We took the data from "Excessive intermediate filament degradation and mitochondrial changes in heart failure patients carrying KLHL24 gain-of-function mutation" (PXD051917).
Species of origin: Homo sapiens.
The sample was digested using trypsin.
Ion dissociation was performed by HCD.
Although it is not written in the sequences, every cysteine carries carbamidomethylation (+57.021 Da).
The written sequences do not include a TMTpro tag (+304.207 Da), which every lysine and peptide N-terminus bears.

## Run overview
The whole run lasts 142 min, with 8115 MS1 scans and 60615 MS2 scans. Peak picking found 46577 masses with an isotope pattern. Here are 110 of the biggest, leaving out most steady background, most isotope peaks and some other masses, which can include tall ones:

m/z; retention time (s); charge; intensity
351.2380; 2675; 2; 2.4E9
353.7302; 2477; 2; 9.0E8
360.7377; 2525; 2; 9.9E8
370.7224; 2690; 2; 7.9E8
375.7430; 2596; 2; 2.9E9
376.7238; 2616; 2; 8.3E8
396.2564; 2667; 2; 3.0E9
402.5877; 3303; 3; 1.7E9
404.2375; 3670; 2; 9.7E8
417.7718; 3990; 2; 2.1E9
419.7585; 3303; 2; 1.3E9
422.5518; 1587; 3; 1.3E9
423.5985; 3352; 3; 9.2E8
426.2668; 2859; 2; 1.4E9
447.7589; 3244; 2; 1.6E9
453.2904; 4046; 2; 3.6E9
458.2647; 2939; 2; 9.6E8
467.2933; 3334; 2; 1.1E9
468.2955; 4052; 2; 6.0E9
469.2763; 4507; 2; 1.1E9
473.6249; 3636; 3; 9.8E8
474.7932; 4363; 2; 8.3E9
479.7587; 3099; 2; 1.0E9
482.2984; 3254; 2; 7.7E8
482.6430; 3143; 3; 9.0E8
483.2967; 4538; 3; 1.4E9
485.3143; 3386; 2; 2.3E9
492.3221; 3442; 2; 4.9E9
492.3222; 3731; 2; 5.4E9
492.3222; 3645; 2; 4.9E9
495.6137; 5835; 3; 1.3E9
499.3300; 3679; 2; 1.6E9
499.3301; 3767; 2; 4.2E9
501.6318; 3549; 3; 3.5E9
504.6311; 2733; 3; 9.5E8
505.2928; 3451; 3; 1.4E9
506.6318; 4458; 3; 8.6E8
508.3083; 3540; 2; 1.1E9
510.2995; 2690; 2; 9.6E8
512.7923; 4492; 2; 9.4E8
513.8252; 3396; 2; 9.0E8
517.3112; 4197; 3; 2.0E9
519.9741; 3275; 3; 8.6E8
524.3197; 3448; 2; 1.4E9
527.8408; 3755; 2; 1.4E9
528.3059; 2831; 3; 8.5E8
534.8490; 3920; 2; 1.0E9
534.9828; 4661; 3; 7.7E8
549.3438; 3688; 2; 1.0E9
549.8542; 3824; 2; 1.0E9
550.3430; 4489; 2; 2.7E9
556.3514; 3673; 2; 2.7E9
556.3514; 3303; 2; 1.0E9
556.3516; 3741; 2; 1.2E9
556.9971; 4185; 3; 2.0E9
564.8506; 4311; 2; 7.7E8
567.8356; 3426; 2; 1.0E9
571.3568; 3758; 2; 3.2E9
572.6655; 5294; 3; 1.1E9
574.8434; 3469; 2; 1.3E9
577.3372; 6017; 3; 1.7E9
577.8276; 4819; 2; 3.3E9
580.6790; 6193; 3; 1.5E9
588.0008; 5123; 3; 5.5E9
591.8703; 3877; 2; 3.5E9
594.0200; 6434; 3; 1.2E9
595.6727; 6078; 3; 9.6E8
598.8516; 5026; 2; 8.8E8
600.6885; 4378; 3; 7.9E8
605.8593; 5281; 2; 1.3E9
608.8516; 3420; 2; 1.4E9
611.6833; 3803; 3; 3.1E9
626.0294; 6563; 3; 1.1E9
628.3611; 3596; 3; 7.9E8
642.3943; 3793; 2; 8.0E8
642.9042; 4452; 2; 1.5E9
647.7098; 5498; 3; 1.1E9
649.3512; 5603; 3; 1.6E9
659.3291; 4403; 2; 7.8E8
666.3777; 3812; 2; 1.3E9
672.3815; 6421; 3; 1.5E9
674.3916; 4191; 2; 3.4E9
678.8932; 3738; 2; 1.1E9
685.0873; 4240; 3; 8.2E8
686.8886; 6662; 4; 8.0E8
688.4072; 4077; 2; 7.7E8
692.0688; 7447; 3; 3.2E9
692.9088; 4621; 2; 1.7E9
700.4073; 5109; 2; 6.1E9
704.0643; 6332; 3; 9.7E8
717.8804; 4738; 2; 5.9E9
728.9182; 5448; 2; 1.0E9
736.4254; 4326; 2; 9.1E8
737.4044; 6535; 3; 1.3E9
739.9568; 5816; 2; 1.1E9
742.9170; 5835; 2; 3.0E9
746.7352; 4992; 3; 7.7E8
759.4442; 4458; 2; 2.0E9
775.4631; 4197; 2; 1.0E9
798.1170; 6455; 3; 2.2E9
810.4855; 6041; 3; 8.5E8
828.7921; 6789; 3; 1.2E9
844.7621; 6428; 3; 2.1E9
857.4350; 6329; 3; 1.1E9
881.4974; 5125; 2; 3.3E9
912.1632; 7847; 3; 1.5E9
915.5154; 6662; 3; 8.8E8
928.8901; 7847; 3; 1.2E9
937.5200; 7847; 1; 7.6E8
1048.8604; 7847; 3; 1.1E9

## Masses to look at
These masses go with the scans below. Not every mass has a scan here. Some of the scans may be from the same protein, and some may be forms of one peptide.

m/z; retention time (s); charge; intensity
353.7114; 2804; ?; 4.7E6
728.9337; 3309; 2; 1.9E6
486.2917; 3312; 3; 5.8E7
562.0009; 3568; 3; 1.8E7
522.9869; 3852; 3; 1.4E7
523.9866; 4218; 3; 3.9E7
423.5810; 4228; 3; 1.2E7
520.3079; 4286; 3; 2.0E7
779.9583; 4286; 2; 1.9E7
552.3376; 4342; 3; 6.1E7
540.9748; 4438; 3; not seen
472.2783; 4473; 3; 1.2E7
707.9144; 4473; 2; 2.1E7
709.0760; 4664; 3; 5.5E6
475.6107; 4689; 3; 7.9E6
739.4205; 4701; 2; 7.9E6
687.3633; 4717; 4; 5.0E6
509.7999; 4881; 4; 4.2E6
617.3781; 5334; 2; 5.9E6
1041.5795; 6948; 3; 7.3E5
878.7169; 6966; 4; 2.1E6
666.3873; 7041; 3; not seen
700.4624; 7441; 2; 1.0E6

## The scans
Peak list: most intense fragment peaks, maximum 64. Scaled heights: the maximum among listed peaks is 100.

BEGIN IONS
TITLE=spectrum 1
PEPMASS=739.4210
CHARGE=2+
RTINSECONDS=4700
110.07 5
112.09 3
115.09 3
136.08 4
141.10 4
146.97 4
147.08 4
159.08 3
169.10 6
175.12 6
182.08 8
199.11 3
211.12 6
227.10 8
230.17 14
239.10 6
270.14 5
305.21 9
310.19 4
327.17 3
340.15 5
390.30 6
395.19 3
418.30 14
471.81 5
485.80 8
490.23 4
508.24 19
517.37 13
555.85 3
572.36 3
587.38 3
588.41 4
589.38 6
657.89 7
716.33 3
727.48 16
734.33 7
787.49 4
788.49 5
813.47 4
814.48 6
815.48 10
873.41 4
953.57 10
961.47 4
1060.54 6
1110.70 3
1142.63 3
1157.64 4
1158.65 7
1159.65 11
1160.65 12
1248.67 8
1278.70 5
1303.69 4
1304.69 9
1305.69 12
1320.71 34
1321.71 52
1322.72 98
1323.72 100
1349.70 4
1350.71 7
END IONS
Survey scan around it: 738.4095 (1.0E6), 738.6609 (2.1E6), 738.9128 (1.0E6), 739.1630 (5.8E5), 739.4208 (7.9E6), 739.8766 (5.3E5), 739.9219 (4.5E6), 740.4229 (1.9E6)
Interpreted peaks: 508.24 y5, 727.48 b4-17, 418.30 b1, 517.37 b2, 953.57 b6-17, 305.21 whole tag, 485.80 b6^2+, 182.08 y1, 734.33 y7, 1060.54 y10, 239.10 y2, 390.30 a1, 340.15 y3, 270.14 int(PAT), 588.41 b3, 136.08 immonium Y, 873.41 y8-17, 490.23 y5-18, 961.47 y9, 112.09 immonium R-17, 395.19 int(PEPA), 716.33 y7-18, 327.17 int(PATG)
Ranking:
1. LVARPEPATGY - very high, 99%

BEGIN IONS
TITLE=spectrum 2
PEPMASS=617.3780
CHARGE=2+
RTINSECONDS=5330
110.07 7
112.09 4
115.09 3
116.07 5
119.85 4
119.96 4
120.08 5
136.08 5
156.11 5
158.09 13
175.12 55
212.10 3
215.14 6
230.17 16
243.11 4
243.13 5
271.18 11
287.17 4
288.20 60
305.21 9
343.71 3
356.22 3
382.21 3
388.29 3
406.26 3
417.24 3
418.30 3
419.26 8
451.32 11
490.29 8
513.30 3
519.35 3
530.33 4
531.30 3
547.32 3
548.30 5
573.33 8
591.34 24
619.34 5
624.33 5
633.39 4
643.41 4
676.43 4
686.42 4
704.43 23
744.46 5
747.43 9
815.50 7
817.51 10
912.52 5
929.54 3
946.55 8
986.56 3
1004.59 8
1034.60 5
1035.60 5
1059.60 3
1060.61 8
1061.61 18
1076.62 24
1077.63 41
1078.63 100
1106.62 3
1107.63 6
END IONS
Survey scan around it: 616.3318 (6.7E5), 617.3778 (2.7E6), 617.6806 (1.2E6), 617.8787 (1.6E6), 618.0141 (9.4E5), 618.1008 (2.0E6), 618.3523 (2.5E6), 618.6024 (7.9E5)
Interpreted peaks: 288.20 y2, 175.12 y1, 591.34 b3, 704.43 b4, 158.09 y1-17, 271.18 y2-17, 817.51 b5, 305.21 whole tag, 946.55 b6, 419.26 b1, 573.33 b3-18, 490.29 b2, 815.50 y7, 215.14 int(TI), 243.13 int(LE), 744.46 y6, 686.42 b4-18, 530.33 y4, 676.43 a4, 112.09 immonium R-17, 643.41 y5, 513.30 y4-17, 356.22 int(ILE), 417.24 y3
Ranking:
1. NATILELR - very high, 99%

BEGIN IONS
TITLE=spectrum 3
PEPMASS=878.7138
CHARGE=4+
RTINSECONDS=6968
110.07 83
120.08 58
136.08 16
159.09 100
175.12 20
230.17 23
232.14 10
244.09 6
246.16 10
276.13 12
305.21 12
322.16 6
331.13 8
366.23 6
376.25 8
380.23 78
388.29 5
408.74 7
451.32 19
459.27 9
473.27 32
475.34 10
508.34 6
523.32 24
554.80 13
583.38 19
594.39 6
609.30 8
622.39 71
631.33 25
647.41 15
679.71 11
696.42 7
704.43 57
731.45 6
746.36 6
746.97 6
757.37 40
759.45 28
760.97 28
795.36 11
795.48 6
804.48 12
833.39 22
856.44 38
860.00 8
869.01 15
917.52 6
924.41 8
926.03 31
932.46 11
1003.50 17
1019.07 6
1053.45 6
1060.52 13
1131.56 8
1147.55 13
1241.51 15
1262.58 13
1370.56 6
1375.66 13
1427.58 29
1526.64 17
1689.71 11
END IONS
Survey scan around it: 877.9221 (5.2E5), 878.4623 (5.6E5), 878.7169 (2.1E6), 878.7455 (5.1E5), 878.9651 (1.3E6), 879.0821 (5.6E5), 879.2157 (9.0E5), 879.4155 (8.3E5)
Interpreted peaks: 120.08 immonium F, 757.37 b4, 856.44 b5, 451.32 y1, 1003.50 b6, 136.08 immonium Y, 305.21 whole tag, 1131.56 b7, 696.42 y4, 508.34 y2, 244.09 int(DGA)
Ranking:
1. SSYDVFQLEFNDGAYNIKDSTGK selected as M+1 - high, 90%
Looks chimeric with: KLVTDQNISENWVIDSGAVSDWNVGR, charge 4, m/z 878.47; its peaks: 175.12 y1, 232.14 y2, 631.33 y5, 746.36 y6, 833.39 y7, 932.46 y8, 1060.52 y10, 1147.55 y11, 1262.58 y12, 1375.66 y13

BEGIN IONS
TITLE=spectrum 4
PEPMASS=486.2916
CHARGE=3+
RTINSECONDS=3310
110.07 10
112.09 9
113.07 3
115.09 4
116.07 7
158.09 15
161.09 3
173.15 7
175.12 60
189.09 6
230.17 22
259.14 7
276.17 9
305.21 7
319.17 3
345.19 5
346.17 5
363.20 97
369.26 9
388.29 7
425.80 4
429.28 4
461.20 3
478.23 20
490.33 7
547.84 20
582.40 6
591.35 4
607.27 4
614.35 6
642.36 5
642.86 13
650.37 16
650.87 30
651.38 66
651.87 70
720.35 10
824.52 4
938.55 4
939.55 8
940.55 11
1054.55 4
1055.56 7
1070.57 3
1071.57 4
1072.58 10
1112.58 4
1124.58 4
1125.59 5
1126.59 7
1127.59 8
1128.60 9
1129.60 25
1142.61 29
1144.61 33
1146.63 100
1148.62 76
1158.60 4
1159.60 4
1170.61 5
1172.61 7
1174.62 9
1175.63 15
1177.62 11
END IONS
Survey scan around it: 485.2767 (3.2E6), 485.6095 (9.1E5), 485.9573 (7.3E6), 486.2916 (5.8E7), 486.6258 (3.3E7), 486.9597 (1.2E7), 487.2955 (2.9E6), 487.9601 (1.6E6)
Interpreted peaks: 363.20 y3, 175.12 y1, 547.84 b4^2+, 478.23 y4, 158.09 y1-17, 720.35 y6, 112.09 immonium R-17, 369.26 b1^2+, 276.17 y2, 305.21 whole tag, 259.14 y2-17, 490.33 b3^2+, 346.17 y3-17, 345.19 y3-18, 425.80 b2^2+, 607.27 y5, 591.35 b5^2+, 461.20 y4-17
Ranking:
1. KLEDSTR - very high, 99%

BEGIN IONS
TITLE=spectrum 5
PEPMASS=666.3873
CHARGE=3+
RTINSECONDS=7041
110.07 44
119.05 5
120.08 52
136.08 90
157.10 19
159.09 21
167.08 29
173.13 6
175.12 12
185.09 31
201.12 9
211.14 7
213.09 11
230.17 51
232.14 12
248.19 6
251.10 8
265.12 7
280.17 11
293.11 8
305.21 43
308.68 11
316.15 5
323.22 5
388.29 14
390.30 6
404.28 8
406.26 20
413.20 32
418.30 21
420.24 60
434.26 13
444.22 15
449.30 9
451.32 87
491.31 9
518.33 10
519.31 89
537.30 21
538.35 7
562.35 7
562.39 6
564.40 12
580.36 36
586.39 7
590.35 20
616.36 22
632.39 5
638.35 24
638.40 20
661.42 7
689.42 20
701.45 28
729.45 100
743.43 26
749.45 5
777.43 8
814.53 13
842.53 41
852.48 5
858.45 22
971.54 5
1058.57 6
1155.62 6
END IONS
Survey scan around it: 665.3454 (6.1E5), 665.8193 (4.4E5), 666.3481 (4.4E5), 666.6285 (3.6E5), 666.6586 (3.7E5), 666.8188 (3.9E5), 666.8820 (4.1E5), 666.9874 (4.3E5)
Interpreted peaks: 729.45 b4, 136.08 immonium Y, 519.31 b2, 451.32 y1, 420.24 b1, 305.21 whole tag, 842.53 b5, 580.36 y2, 413.20 int(PSLD), 185.09 int(PS), 167.08 int(PS-18), 701.45 a4, 743.43 y3, 858.45 y4, 616.36 b3, 157.10 int(PS-28), 814.53 a5, 491.31 a2, 201.12 int(SL), 293.11 int(YE), 562.35 y2-18, 265.12 int(YE-28), 211.14 int(PL), 173.13 int(SL-28), 1058.57 y6, 1155.62 y7, 316.15 int(SLD), 971.54 y5
Ranking:
1. DVPLLPSLDYEK - very high, 99%

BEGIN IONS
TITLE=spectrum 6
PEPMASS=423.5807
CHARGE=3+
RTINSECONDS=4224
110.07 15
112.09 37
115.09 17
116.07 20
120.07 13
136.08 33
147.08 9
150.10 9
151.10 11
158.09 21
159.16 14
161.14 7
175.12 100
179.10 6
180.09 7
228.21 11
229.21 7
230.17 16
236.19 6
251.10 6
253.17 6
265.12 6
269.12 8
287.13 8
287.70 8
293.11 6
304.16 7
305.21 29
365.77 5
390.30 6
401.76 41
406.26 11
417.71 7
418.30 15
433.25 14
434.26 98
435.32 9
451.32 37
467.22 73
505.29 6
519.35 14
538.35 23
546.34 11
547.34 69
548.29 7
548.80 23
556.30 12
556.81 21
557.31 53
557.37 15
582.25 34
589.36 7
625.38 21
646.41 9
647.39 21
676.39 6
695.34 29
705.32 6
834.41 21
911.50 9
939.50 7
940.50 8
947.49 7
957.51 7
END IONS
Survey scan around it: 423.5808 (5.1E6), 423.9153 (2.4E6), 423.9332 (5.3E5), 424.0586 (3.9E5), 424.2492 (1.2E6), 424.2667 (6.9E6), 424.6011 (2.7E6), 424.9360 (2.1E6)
Interpreted peaks: 175.12 y1, 467.22 y3, 401.76 b4^2+, 112.09 immonium R-17, 582.25 y4, 136.08 immonium Y, 305.21 whole tag, 695.34 y5, 158.09 y1-17, 834.41 y6-17, 557.37 b2-17, 418.30 b1, 287.70 b2^2+, 287.13 y2-17, 417.71 y6-17^2+, 304.16 y2, 390.30 a1
Ranking:
1. LRIDYER - very high, 99%

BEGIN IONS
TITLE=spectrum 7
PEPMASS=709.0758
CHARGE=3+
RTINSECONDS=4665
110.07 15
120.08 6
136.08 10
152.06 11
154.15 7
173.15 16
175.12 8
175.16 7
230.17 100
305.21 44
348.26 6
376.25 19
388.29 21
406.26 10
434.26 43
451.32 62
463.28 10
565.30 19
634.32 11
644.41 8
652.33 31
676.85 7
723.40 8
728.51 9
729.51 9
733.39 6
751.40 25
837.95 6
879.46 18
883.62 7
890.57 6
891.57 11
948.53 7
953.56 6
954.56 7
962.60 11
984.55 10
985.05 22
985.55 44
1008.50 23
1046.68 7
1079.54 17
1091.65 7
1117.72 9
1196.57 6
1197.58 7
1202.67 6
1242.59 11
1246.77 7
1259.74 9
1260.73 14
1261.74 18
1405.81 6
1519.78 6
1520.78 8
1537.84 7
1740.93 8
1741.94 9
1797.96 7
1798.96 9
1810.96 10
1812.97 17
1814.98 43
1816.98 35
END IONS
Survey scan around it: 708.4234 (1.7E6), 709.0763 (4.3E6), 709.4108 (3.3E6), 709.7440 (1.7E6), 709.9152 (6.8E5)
Interpreted peaks: 451.32 y1, 305.21 whole tag, 434.26 b1, 652.33 b3, 751.40 b4, 1008.50 b6, 565.30 b2, 879.46 b5, 1079.54 b7, 634.32 b3-18, 1242.59 b8, 136.08 immonium Y, 406.26 a1, 1117.72 y4, 723.40 a4, 1046.68 y3, 1246.77 y5, 883.62 y2, 837.95 b9^2+, 733.39 b4-18
Ranking:
1. EMSVQEAYKK - very high, 99%

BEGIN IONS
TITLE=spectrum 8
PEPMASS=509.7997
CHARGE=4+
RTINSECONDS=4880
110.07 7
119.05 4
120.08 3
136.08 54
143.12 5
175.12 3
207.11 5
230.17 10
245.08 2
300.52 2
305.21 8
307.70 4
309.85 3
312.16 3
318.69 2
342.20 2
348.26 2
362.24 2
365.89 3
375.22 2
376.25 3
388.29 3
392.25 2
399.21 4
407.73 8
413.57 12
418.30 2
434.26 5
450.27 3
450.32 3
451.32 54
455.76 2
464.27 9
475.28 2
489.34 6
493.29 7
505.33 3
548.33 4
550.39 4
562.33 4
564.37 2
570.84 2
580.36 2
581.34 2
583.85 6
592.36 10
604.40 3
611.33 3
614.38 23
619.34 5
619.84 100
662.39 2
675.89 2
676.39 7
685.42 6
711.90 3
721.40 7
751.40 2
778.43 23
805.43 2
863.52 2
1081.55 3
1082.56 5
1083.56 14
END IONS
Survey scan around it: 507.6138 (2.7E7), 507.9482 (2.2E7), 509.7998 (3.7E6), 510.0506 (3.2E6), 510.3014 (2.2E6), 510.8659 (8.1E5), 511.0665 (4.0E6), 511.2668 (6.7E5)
Interpreted peaks: 619.84 b8^2+, 136.08 immonium Y, 451.32 y1, 614.38 y2, 413.57 b8^3+, 464.27 b5^2+, 305.21 whole tag, 407.73 b4^2+, 676.39 b9^2+, 493.29 a2, 110.07 immonium H, 685.42 y3, 434.26 b1, 399.21 b4-17^2+, 562.33 b7^2+, 307.70 y2^2+, 611.33 b8-17^2+, 309.85 b5^3+, 711.90 b10^2+, 312.16 int(PVD), 455.76 b5-17^2+, 342.20 b6^3+, 375.22 b7^3+
Ranking:
1. ESHRLPVDIAYK - very high, 99%

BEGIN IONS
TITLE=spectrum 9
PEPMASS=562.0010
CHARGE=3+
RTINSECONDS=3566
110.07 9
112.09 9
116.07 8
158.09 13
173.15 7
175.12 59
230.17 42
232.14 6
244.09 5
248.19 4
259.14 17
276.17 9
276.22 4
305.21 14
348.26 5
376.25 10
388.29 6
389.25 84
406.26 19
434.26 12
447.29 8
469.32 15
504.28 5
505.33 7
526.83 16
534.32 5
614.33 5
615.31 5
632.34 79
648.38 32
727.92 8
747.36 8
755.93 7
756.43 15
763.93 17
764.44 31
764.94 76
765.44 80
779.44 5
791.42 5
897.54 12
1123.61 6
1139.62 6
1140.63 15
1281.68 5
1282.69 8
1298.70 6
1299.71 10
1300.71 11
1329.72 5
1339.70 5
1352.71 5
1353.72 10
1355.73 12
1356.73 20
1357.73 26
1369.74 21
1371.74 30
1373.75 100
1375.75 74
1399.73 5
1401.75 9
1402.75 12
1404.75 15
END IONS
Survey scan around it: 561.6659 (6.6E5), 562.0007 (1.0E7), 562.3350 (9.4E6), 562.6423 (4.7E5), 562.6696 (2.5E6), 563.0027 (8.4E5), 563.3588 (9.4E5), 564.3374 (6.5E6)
Interpreted peaks: 389.25 y3, 632.34 y5, 175.12 y1, 648.38 b6^2+, 406.26 b1, 259.14 y2-17, 526.83 b4^2+, 469.32 b3^2+, 305.21 whole tag, 158.09 y1-17, 112.09 immonium R-17, 276.17 y2, 747.36 y6, 505.33 b2, 504.28 y4, 614.33 y5-18, 615.31 y5-17, 791.42 int(KDQD)
Ranking:
1. TVKDQDITR - very high, 99%

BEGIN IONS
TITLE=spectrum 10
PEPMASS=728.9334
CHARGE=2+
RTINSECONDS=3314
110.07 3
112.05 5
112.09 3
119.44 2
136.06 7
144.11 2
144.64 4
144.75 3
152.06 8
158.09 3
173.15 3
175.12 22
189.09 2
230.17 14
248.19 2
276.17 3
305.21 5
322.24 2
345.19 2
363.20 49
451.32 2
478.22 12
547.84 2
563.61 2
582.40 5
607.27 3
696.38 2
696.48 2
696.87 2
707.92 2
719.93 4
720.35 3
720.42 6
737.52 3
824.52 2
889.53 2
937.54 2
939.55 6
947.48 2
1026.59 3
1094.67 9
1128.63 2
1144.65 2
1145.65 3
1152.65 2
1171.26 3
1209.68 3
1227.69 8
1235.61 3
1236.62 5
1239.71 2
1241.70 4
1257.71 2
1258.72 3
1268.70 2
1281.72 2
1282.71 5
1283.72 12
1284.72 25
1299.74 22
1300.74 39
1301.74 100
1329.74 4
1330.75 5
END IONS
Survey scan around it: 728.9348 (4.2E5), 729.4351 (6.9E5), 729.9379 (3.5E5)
Same neutral mass as scan 4, at another charge and at about the same time. Shared peaks include scan 4's b4^2+, y1, y2, y3, y4, y5 and y6.
Interpreted peaks: 363.20 y3, 175.12 y1, 478.22 y4, 1094.67 b4, 720.42 p-17^2+, 305.21 whole tag, 719.93 p-18^2+, 158.09 y1-17, 112.09 immonium R-17, 276.17 y2, 720.35 y6, 737.52 b1, 607.27 y5, 547.84 b4^2+, 345.19 y3-18
Ranking:
1. KLEDSTR - very high, 99%

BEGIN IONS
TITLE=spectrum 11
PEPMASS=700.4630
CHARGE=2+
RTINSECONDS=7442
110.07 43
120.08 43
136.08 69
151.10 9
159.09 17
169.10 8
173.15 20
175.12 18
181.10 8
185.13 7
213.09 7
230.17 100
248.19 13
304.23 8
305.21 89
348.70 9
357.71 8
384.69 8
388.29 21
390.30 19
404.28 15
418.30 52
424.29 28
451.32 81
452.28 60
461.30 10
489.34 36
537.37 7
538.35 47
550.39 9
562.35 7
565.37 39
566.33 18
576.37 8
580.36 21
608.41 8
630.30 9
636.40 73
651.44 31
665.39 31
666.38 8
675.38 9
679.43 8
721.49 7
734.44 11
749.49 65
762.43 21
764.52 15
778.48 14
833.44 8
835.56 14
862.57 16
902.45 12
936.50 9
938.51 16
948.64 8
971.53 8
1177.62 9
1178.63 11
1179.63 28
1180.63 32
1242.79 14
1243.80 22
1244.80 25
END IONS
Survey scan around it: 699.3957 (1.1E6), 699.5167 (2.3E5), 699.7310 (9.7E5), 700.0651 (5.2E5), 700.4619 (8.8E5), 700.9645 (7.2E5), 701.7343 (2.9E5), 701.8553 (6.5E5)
Interpreted peaks: 305.21 whole tag, 451.32 y1, 636.40 b3, 749.49 b4, 452.28 b1, 538.35 y2, 120.08 immonium F, 565.37 b2, 651.44 y3, 424.29 a1, 862.57 b5, 764.52 y4, 835.56 y5, 948.64 y6, 608.41 a3, 721.49 a4, 537.37 a2
Ranking:
1. FLALISK - very high, 99%

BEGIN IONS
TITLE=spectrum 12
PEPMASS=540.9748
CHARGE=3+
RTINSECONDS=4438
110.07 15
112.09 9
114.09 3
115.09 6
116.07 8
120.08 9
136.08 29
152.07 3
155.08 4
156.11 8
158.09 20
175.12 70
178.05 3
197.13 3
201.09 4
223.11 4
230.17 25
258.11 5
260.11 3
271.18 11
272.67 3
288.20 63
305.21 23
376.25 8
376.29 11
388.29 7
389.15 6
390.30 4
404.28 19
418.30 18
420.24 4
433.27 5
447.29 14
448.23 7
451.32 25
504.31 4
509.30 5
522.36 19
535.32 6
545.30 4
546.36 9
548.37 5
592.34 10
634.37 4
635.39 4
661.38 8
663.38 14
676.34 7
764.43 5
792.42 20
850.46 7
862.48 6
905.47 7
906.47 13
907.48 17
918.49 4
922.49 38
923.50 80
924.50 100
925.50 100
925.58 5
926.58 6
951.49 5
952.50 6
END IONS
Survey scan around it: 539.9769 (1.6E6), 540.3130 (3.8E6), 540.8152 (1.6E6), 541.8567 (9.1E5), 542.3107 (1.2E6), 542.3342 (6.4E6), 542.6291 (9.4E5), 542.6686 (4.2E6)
Interpreted peaks: 136.08 immonium Y, 451.32 y1, 305.21 whole tag, 522.36 y2, 418.30 b1, 546.36 b2, 661.38 b3, 390.30 a1, 918.49 b6-18
Ranking:
1. LQDTSSYAK - high, 90%
Looks chimeric with: VMGAELR, charge 2, m/z 540.31; its peaks: 175.12 y1, 288.20 y2, 535.32 b2, 545.30 y5, 592.34 b3, 663.38 b4, 676.34 y6, 792.42 b5

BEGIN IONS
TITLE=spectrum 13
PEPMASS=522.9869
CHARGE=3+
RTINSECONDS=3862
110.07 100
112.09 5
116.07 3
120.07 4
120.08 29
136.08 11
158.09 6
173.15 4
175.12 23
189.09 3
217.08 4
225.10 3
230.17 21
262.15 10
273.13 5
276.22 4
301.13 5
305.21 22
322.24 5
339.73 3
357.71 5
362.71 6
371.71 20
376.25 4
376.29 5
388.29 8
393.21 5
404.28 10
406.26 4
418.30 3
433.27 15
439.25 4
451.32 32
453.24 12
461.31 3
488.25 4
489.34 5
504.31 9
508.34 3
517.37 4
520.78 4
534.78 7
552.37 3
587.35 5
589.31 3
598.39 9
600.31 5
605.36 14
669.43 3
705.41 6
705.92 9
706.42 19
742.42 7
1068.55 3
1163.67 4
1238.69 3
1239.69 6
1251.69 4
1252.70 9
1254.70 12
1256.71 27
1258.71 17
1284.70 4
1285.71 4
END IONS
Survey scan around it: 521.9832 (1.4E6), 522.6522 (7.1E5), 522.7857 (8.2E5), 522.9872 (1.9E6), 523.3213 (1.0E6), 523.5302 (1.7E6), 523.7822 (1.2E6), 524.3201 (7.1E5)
Interpreted peaks: 175.12 y1, 305.21 whole tag, 404.28 b1, 158.09 y1-17, 376.29 a1, 112.09 immonium R-17, 517.37 b2, 1163.67 y7, 339.73 y3^2+
Ranking:
1. VLEQDKAR - high, 90%

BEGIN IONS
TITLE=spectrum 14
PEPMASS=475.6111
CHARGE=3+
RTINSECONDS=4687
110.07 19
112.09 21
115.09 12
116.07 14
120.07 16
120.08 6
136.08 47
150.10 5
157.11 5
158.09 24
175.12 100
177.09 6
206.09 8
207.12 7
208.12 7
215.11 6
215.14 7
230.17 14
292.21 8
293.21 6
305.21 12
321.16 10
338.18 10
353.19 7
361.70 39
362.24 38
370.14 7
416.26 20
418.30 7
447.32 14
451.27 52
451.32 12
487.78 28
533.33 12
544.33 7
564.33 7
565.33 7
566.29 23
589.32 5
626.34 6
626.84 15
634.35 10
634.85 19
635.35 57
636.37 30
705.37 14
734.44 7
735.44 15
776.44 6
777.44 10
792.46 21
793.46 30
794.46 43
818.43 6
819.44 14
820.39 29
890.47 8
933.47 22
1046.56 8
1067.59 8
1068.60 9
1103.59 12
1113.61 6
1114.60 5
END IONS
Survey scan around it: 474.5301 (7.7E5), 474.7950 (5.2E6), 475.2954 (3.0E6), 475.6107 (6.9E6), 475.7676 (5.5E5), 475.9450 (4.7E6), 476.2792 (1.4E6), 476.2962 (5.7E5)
Interpreted peaks: 175.12 y1, 451.27 y3, 136.08 immonium Y, 361.70 y5^2+, 362.24 b1, 820.39 y6-17, 487.78 b6^2+, 158.09 y1-17, 566.29 y4, 933.47 y7-17, 112.09 immonium R-17, 447.32 a2, 705.37 y5-17, 305.21 whole tag, 321.16 y2-17, 338.18 y2, 1046.56 y8-17, 353.19 y5-17^2+, 544.33 b7^2+, 157.11 y1-18
Ranking:
1. GLIDRDLYR - very high, 99%

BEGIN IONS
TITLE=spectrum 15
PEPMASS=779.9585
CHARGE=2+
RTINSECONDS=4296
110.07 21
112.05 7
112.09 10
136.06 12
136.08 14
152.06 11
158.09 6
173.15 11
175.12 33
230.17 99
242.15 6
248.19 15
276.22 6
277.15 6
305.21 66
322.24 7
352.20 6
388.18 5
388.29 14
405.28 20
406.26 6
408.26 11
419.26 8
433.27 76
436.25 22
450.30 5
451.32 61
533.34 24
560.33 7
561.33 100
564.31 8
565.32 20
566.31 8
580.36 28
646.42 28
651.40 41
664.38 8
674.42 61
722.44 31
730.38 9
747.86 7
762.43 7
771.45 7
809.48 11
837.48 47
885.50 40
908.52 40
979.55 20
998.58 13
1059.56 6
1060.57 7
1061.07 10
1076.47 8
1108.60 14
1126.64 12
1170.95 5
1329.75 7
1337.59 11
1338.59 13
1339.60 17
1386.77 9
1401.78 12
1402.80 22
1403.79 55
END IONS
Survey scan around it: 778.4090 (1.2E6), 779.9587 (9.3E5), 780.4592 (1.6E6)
Interpreted peaks: 561.33 b2, 433.27 b1, 305.21 whole tag, 674.42 b3, 451.32 y1, 837.48 b4, 651.40 y3, 908.52 b5, 885.50 y5, 722.44 y4, 580.36 y2, 646.42 a3, 533.34 a2, 979.55 b6, 405.28 a1, 136.08 immonium Y, 1108.60 b7, 998.58 y6, 1126.64 y7, 809.48 a4, 771.45 p-17^2+, 242.15 int(QI), 277.15 int(IY)
Ranking:
1. QQIYAAEK - very high, 99%

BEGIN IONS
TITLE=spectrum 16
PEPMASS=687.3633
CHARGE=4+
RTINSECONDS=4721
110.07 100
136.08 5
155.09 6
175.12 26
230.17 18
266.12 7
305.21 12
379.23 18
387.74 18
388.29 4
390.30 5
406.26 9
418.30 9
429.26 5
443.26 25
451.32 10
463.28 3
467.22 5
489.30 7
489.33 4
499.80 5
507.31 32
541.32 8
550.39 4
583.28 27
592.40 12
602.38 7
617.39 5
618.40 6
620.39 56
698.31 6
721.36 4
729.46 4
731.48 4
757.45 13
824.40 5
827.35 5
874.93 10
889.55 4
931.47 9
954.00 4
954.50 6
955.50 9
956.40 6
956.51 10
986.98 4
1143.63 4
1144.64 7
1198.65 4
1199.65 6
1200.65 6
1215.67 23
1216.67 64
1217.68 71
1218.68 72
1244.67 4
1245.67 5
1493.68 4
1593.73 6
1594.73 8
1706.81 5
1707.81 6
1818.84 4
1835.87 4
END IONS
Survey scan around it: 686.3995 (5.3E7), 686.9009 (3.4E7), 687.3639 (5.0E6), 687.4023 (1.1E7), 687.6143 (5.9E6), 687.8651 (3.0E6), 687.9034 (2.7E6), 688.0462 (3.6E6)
Interpreted peaks: 110.07 immonium H, 620.39 b3, 507.31 b2, 583.28 y5, 175.12 y1, 443.26 b5^2+, 379.23 b4^2+, 757.45 b4, 592.40 a3, 305.21 whole tag, 874.93 y12^2+, 406.26 b1, 931.47 y13^2+, 541.32 b7-18^2+, 266.12 int(HQ), 602.38 b3-18, 489.30 b2-18, 698.31 y6, 956.40 y8, 827.35 y7, 136.08 immonium Y, 824.40 y11^2+, 499.80 b6^2+, 986.98 y14-17^2+, 729.46 a4
Ranking:
1. TTIHQLTMQKEEDTSGYR - very high, 99%

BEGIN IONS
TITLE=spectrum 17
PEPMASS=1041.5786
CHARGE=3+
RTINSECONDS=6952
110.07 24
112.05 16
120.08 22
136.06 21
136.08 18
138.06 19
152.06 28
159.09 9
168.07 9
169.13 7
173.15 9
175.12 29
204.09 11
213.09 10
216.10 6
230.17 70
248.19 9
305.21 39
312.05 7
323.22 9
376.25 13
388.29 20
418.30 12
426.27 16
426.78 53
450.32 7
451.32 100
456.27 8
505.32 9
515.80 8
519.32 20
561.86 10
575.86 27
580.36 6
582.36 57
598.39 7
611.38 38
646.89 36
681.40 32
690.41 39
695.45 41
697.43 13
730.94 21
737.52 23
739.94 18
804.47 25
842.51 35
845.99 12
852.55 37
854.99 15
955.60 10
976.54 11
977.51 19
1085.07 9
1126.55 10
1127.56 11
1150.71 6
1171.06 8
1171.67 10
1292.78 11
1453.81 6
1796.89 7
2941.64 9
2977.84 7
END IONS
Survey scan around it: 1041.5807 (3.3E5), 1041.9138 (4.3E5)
Interpreted peaks: 451.32 y1, 582.36 y2, 426.78 b2^2+, 695.45 y3, 305.21 whole tag, 690.41 b8^2+, 611.38 b6^2+, 852.55 b2, 646.89 b7^2+, 842.51 y4, 681.40 b8-18^2+, 575.86 b5^2+, 804.47 b10^2+, 737.52 b1, 120.08 immonium F, 730.94 b9-18^2+, 519.32 b4^2+, 739.94 b9^2+, 854.99 b11^2+, 845.99 b11-18^2+, 976.54 b14^2+, 1292.78 b7, 955.60 y5, 1171.67 y7, 1150.71 b5
Ranking:
1. KN[+0.9840]GQLAASVETAGDSELFLMK - very high, 99%

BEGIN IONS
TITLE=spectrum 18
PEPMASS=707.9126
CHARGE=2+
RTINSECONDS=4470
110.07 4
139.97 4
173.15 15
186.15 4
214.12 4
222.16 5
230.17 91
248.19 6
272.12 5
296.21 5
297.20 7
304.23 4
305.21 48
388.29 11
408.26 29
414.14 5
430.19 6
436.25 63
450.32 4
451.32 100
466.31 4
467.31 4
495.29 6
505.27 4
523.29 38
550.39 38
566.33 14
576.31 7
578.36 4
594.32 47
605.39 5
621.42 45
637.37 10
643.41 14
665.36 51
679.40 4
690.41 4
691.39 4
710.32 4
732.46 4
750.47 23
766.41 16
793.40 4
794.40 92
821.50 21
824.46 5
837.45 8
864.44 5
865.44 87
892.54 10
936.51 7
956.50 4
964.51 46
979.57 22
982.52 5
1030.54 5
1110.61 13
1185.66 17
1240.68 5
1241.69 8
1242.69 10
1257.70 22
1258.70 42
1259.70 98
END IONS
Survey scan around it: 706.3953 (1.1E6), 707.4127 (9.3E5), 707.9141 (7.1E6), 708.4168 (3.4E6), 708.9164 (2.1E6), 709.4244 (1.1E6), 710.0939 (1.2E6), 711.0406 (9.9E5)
Interpreted peaks: 451.32 y1, 794.40 b5, 865.44 b6, 436.25 b1, 665.36 b4, 305.21 whole tag, 594.32 b3, 964.51 b7, 621.42 y3, 523.29 b2, 550.39 y2, 408.26 a1, 750.47 y4, 979.57 y7, 821.50 y5, 766.41 a5, 566.33 a3, 892.54 y6, 637.37 a4, 837.45 a6, 936.51 a7, 576.31 b3-18, 495.29 a2, 272.12 int(AAE), 732.46 y4-18, 505.27 b2-18
Ranking:
1. MSAAEAVK - very high, 99%

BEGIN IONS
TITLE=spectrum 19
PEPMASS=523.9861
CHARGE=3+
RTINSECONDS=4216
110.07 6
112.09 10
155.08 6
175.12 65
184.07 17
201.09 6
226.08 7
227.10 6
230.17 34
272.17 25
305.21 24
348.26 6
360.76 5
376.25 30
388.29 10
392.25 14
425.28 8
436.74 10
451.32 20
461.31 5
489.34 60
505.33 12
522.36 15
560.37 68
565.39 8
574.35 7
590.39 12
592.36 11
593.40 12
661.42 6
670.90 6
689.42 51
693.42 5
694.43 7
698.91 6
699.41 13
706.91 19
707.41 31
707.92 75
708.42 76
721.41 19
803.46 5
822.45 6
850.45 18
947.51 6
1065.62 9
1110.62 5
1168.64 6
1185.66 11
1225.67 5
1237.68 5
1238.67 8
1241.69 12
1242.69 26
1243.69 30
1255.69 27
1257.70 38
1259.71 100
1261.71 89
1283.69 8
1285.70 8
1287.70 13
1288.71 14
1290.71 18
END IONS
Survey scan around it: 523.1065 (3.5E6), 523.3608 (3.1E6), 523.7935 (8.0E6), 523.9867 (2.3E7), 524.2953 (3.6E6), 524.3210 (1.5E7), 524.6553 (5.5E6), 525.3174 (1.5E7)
Interpreted peaks: 175.12 y1, 689.42 b7-18^2+, 305.21 whole tag, 721.41 b4, 850.45 b5, 392.25 b1, 590.39 y2-17, 505.33 b2, 592.36 b3, 112.09 immonium R-17, 1065.62 y6, 425.28 y4^2+, 574.35 b3-18, 822.45 a5, 360.76 y3^2+
Ranking:
1. SLSEEIKR - very high, 98%

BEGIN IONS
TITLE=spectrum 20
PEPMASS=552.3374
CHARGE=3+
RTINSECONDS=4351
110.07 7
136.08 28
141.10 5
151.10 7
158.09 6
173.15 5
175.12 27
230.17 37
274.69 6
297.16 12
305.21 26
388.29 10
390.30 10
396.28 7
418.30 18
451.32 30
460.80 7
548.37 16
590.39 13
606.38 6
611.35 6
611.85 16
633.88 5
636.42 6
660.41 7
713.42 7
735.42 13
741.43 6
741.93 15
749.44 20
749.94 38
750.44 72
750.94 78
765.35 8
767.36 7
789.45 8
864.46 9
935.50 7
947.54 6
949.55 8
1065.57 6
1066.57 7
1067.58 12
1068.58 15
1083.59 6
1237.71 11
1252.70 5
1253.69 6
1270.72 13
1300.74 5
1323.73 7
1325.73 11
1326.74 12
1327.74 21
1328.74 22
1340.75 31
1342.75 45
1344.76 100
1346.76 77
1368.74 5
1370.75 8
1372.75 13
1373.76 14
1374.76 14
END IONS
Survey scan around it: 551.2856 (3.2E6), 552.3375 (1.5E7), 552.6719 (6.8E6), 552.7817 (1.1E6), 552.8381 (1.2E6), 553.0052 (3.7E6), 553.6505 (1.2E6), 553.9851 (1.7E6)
Interpreted peaks: 451.32 y1, 305.21 whole tag, 418.30 b1, 590.39 y2-17, 735.42 b4, 1237.71 y8, 390.30 a1, 864.46 b5, 460.80 y5^2+, 935.50 b6, 396.28 y4^2+, 606.38 b3
Ranking:
1. ISTEEAIRK - high, 90%

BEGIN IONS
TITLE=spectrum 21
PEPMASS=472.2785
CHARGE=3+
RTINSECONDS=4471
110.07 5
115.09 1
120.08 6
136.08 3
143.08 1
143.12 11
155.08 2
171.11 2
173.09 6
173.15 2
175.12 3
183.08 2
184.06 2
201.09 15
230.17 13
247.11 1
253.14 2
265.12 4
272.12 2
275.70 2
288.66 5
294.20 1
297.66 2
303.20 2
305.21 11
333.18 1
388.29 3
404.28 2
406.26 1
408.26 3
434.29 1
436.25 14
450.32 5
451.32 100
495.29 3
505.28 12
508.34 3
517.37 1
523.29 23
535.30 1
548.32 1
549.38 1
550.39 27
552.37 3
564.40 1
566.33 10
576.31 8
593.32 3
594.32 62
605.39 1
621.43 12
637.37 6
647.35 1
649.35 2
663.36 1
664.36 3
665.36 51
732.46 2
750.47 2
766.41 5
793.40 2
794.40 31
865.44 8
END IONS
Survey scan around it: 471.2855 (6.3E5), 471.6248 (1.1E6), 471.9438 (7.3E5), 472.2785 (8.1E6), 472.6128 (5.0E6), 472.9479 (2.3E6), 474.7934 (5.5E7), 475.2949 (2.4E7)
Same neutral mass as scan 18, at another charge and at about the same time. Recurring here: that scan's b3, b4, b5, b6, y1, y2, y3 and y4.
Interpreted peaks: 451.32 y1, 594.32 b3, 665.36 b4, 794.40 b5, 550.39 y2, 523.29 b2, 201.09 int(AE), 436.25 b1, 505.28 b2-18, 621.43 y3, 143.12 int(AV-28), 305.21 whole tag, 566.33 a3, 865.44 b6, 576.31 b3-18, 637.37 a4, 173.09 int(AE-28), 766.41 a5, 408.26 a1, 495.29 a2, 171.11 int(AV), 275.70 y2^2+, 272.12 int(AAE), 750.47 y4, 732.46 y4-18, 183.08 int(AE-18), 647.35 b4-18, 143.08 int(AA), 434.29 y1-17, 115.09 int(AA-28)
Ranking:
1. MSAAEAVK - very high, 99%

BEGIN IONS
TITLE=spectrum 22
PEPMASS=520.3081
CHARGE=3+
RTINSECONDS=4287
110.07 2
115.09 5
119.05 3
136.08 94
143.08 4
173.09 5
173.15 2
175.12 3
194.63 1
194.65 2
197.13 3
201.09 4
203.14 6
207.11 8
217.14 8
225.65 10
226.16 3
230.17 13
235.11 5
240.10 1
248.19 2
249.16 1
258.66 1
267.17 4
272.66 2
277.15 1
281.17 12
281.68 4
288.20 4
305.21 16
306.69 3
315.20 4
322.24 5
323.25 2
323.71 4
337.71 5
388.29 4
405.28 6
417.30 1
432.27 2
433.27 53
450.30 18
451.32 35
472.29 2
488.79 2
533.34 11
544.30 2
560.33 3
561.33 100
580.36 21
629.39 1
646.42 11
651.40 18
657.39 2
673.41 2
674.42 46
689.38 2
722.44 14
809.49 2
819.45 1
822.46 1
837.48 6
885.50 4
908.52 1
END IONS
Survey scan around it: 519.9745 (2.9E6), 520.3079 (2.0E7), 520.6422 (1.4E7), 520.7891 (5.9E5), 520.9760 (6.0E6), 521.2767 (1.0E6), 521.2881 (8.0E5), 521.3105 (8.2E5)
The same neutral mass as scan 15, at another charge and at about the same time. The peaks in common include scan 15's b3, b4, b5, y1, y2, y3, y4 and y5.
Interpreted peaks: 561.33 b2, 136.08 immonium Y, 433.27 b1, 674.42 b3, 451.32 y1, 580.36 y2, 651.40 y3, 305.21 whole tag, 722.44 y4, 533.34 a2, 646.42 a3, 207.11 int(YA-28), 837.48 b4, 405.28 a1, 235.11 int(YA), 115.09 int(AA-28), 173.09 int(AE-28), 281.68 y2-18^2+, 885.50 y5, 143.08 int(AA), 201.09 int(AE), 226.16 y1^2+, 544.30 b2-17, 809.49 a4, 657.39 b3-17, 277.15 int(IY), 908.52 b5, 249.16 int(IY-28)
Ranking:
1. QQIYAAEK - very high, 99%

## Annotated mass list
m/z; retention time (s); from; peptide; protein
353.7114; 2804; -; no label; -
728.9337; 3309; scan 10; KLEDSTR; DSP
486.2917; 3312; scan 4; KLEDSTR; DSP
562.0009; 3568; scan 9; TVKDQDITR; DSP
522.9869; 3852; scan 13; VLEQDKAR; DSP
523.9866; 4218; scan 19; SLSEEIKR; DSP
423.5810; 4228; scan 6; LRIDYER; DSP
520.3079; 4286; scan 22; QQIYAAEK; DSP
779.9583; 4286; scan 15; QQIYAAEK; DSP
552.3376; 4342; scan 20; ISTEEAIRK; DSP
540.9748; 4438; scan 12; LQDTSSYAK; DSP
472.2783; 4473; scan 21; MSAAEAVK; DSP
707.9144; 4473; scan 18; MSAAEAVK; DSP
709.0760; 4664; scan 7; EMSVQEAYKK; DSP
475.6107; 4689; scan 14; GLIDRDLYR; DSP
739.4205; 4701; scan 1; LVARPEPATGY; FSCN1
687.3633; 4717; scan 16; TTIHQLTMQKEEDTSGYR; DSP
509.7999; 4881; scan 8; ESHRLPVDIAYK; DSP
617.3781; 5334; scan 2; NATILELR; DSP
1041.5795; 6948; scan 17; KN[+0.9840]GQLAASVETAGDSELFLMK; FSCN1
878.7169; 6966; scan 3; SSYDVFQLEFNDGAYNIKDSTGK selected as M+1; FSCN1
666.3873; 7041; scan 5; DVPLLPSLDYEK; ARMC9
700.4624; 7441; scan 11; FLALISK; ARMC9

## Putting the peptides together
- Scans 1, 3 and 17: 3 peptides of Fascin (FSCN1, Q16658). These scans cover residues 202-212, 359-379 and 409-431 of its 493 residues.
- Scans 2, 4, 6, 7, 8, 9, 10, 12, 13, 14, 15, 16, 18, 19, 20, 21 and 22: 14 peptides of Desmoplakin (DSP, P15924). These scans cover residues 1375-1392, 1404-1411, 1538-1544, 1550-1558, 1746-1753, 1821-1828, 1916-1922, 2084-2091, 2152-2160, 2382-2393, 2476-2485, 2707-2714, 2745-2753 and 2764-2772 of its 2871 residues.
- Scans 5 and 11: 2 peptides of LisH domain-containing protein ARMC9 (ARMC9, Q7Z3E5). These scans cover residues 182-188 and 309-320 of its 818 residues.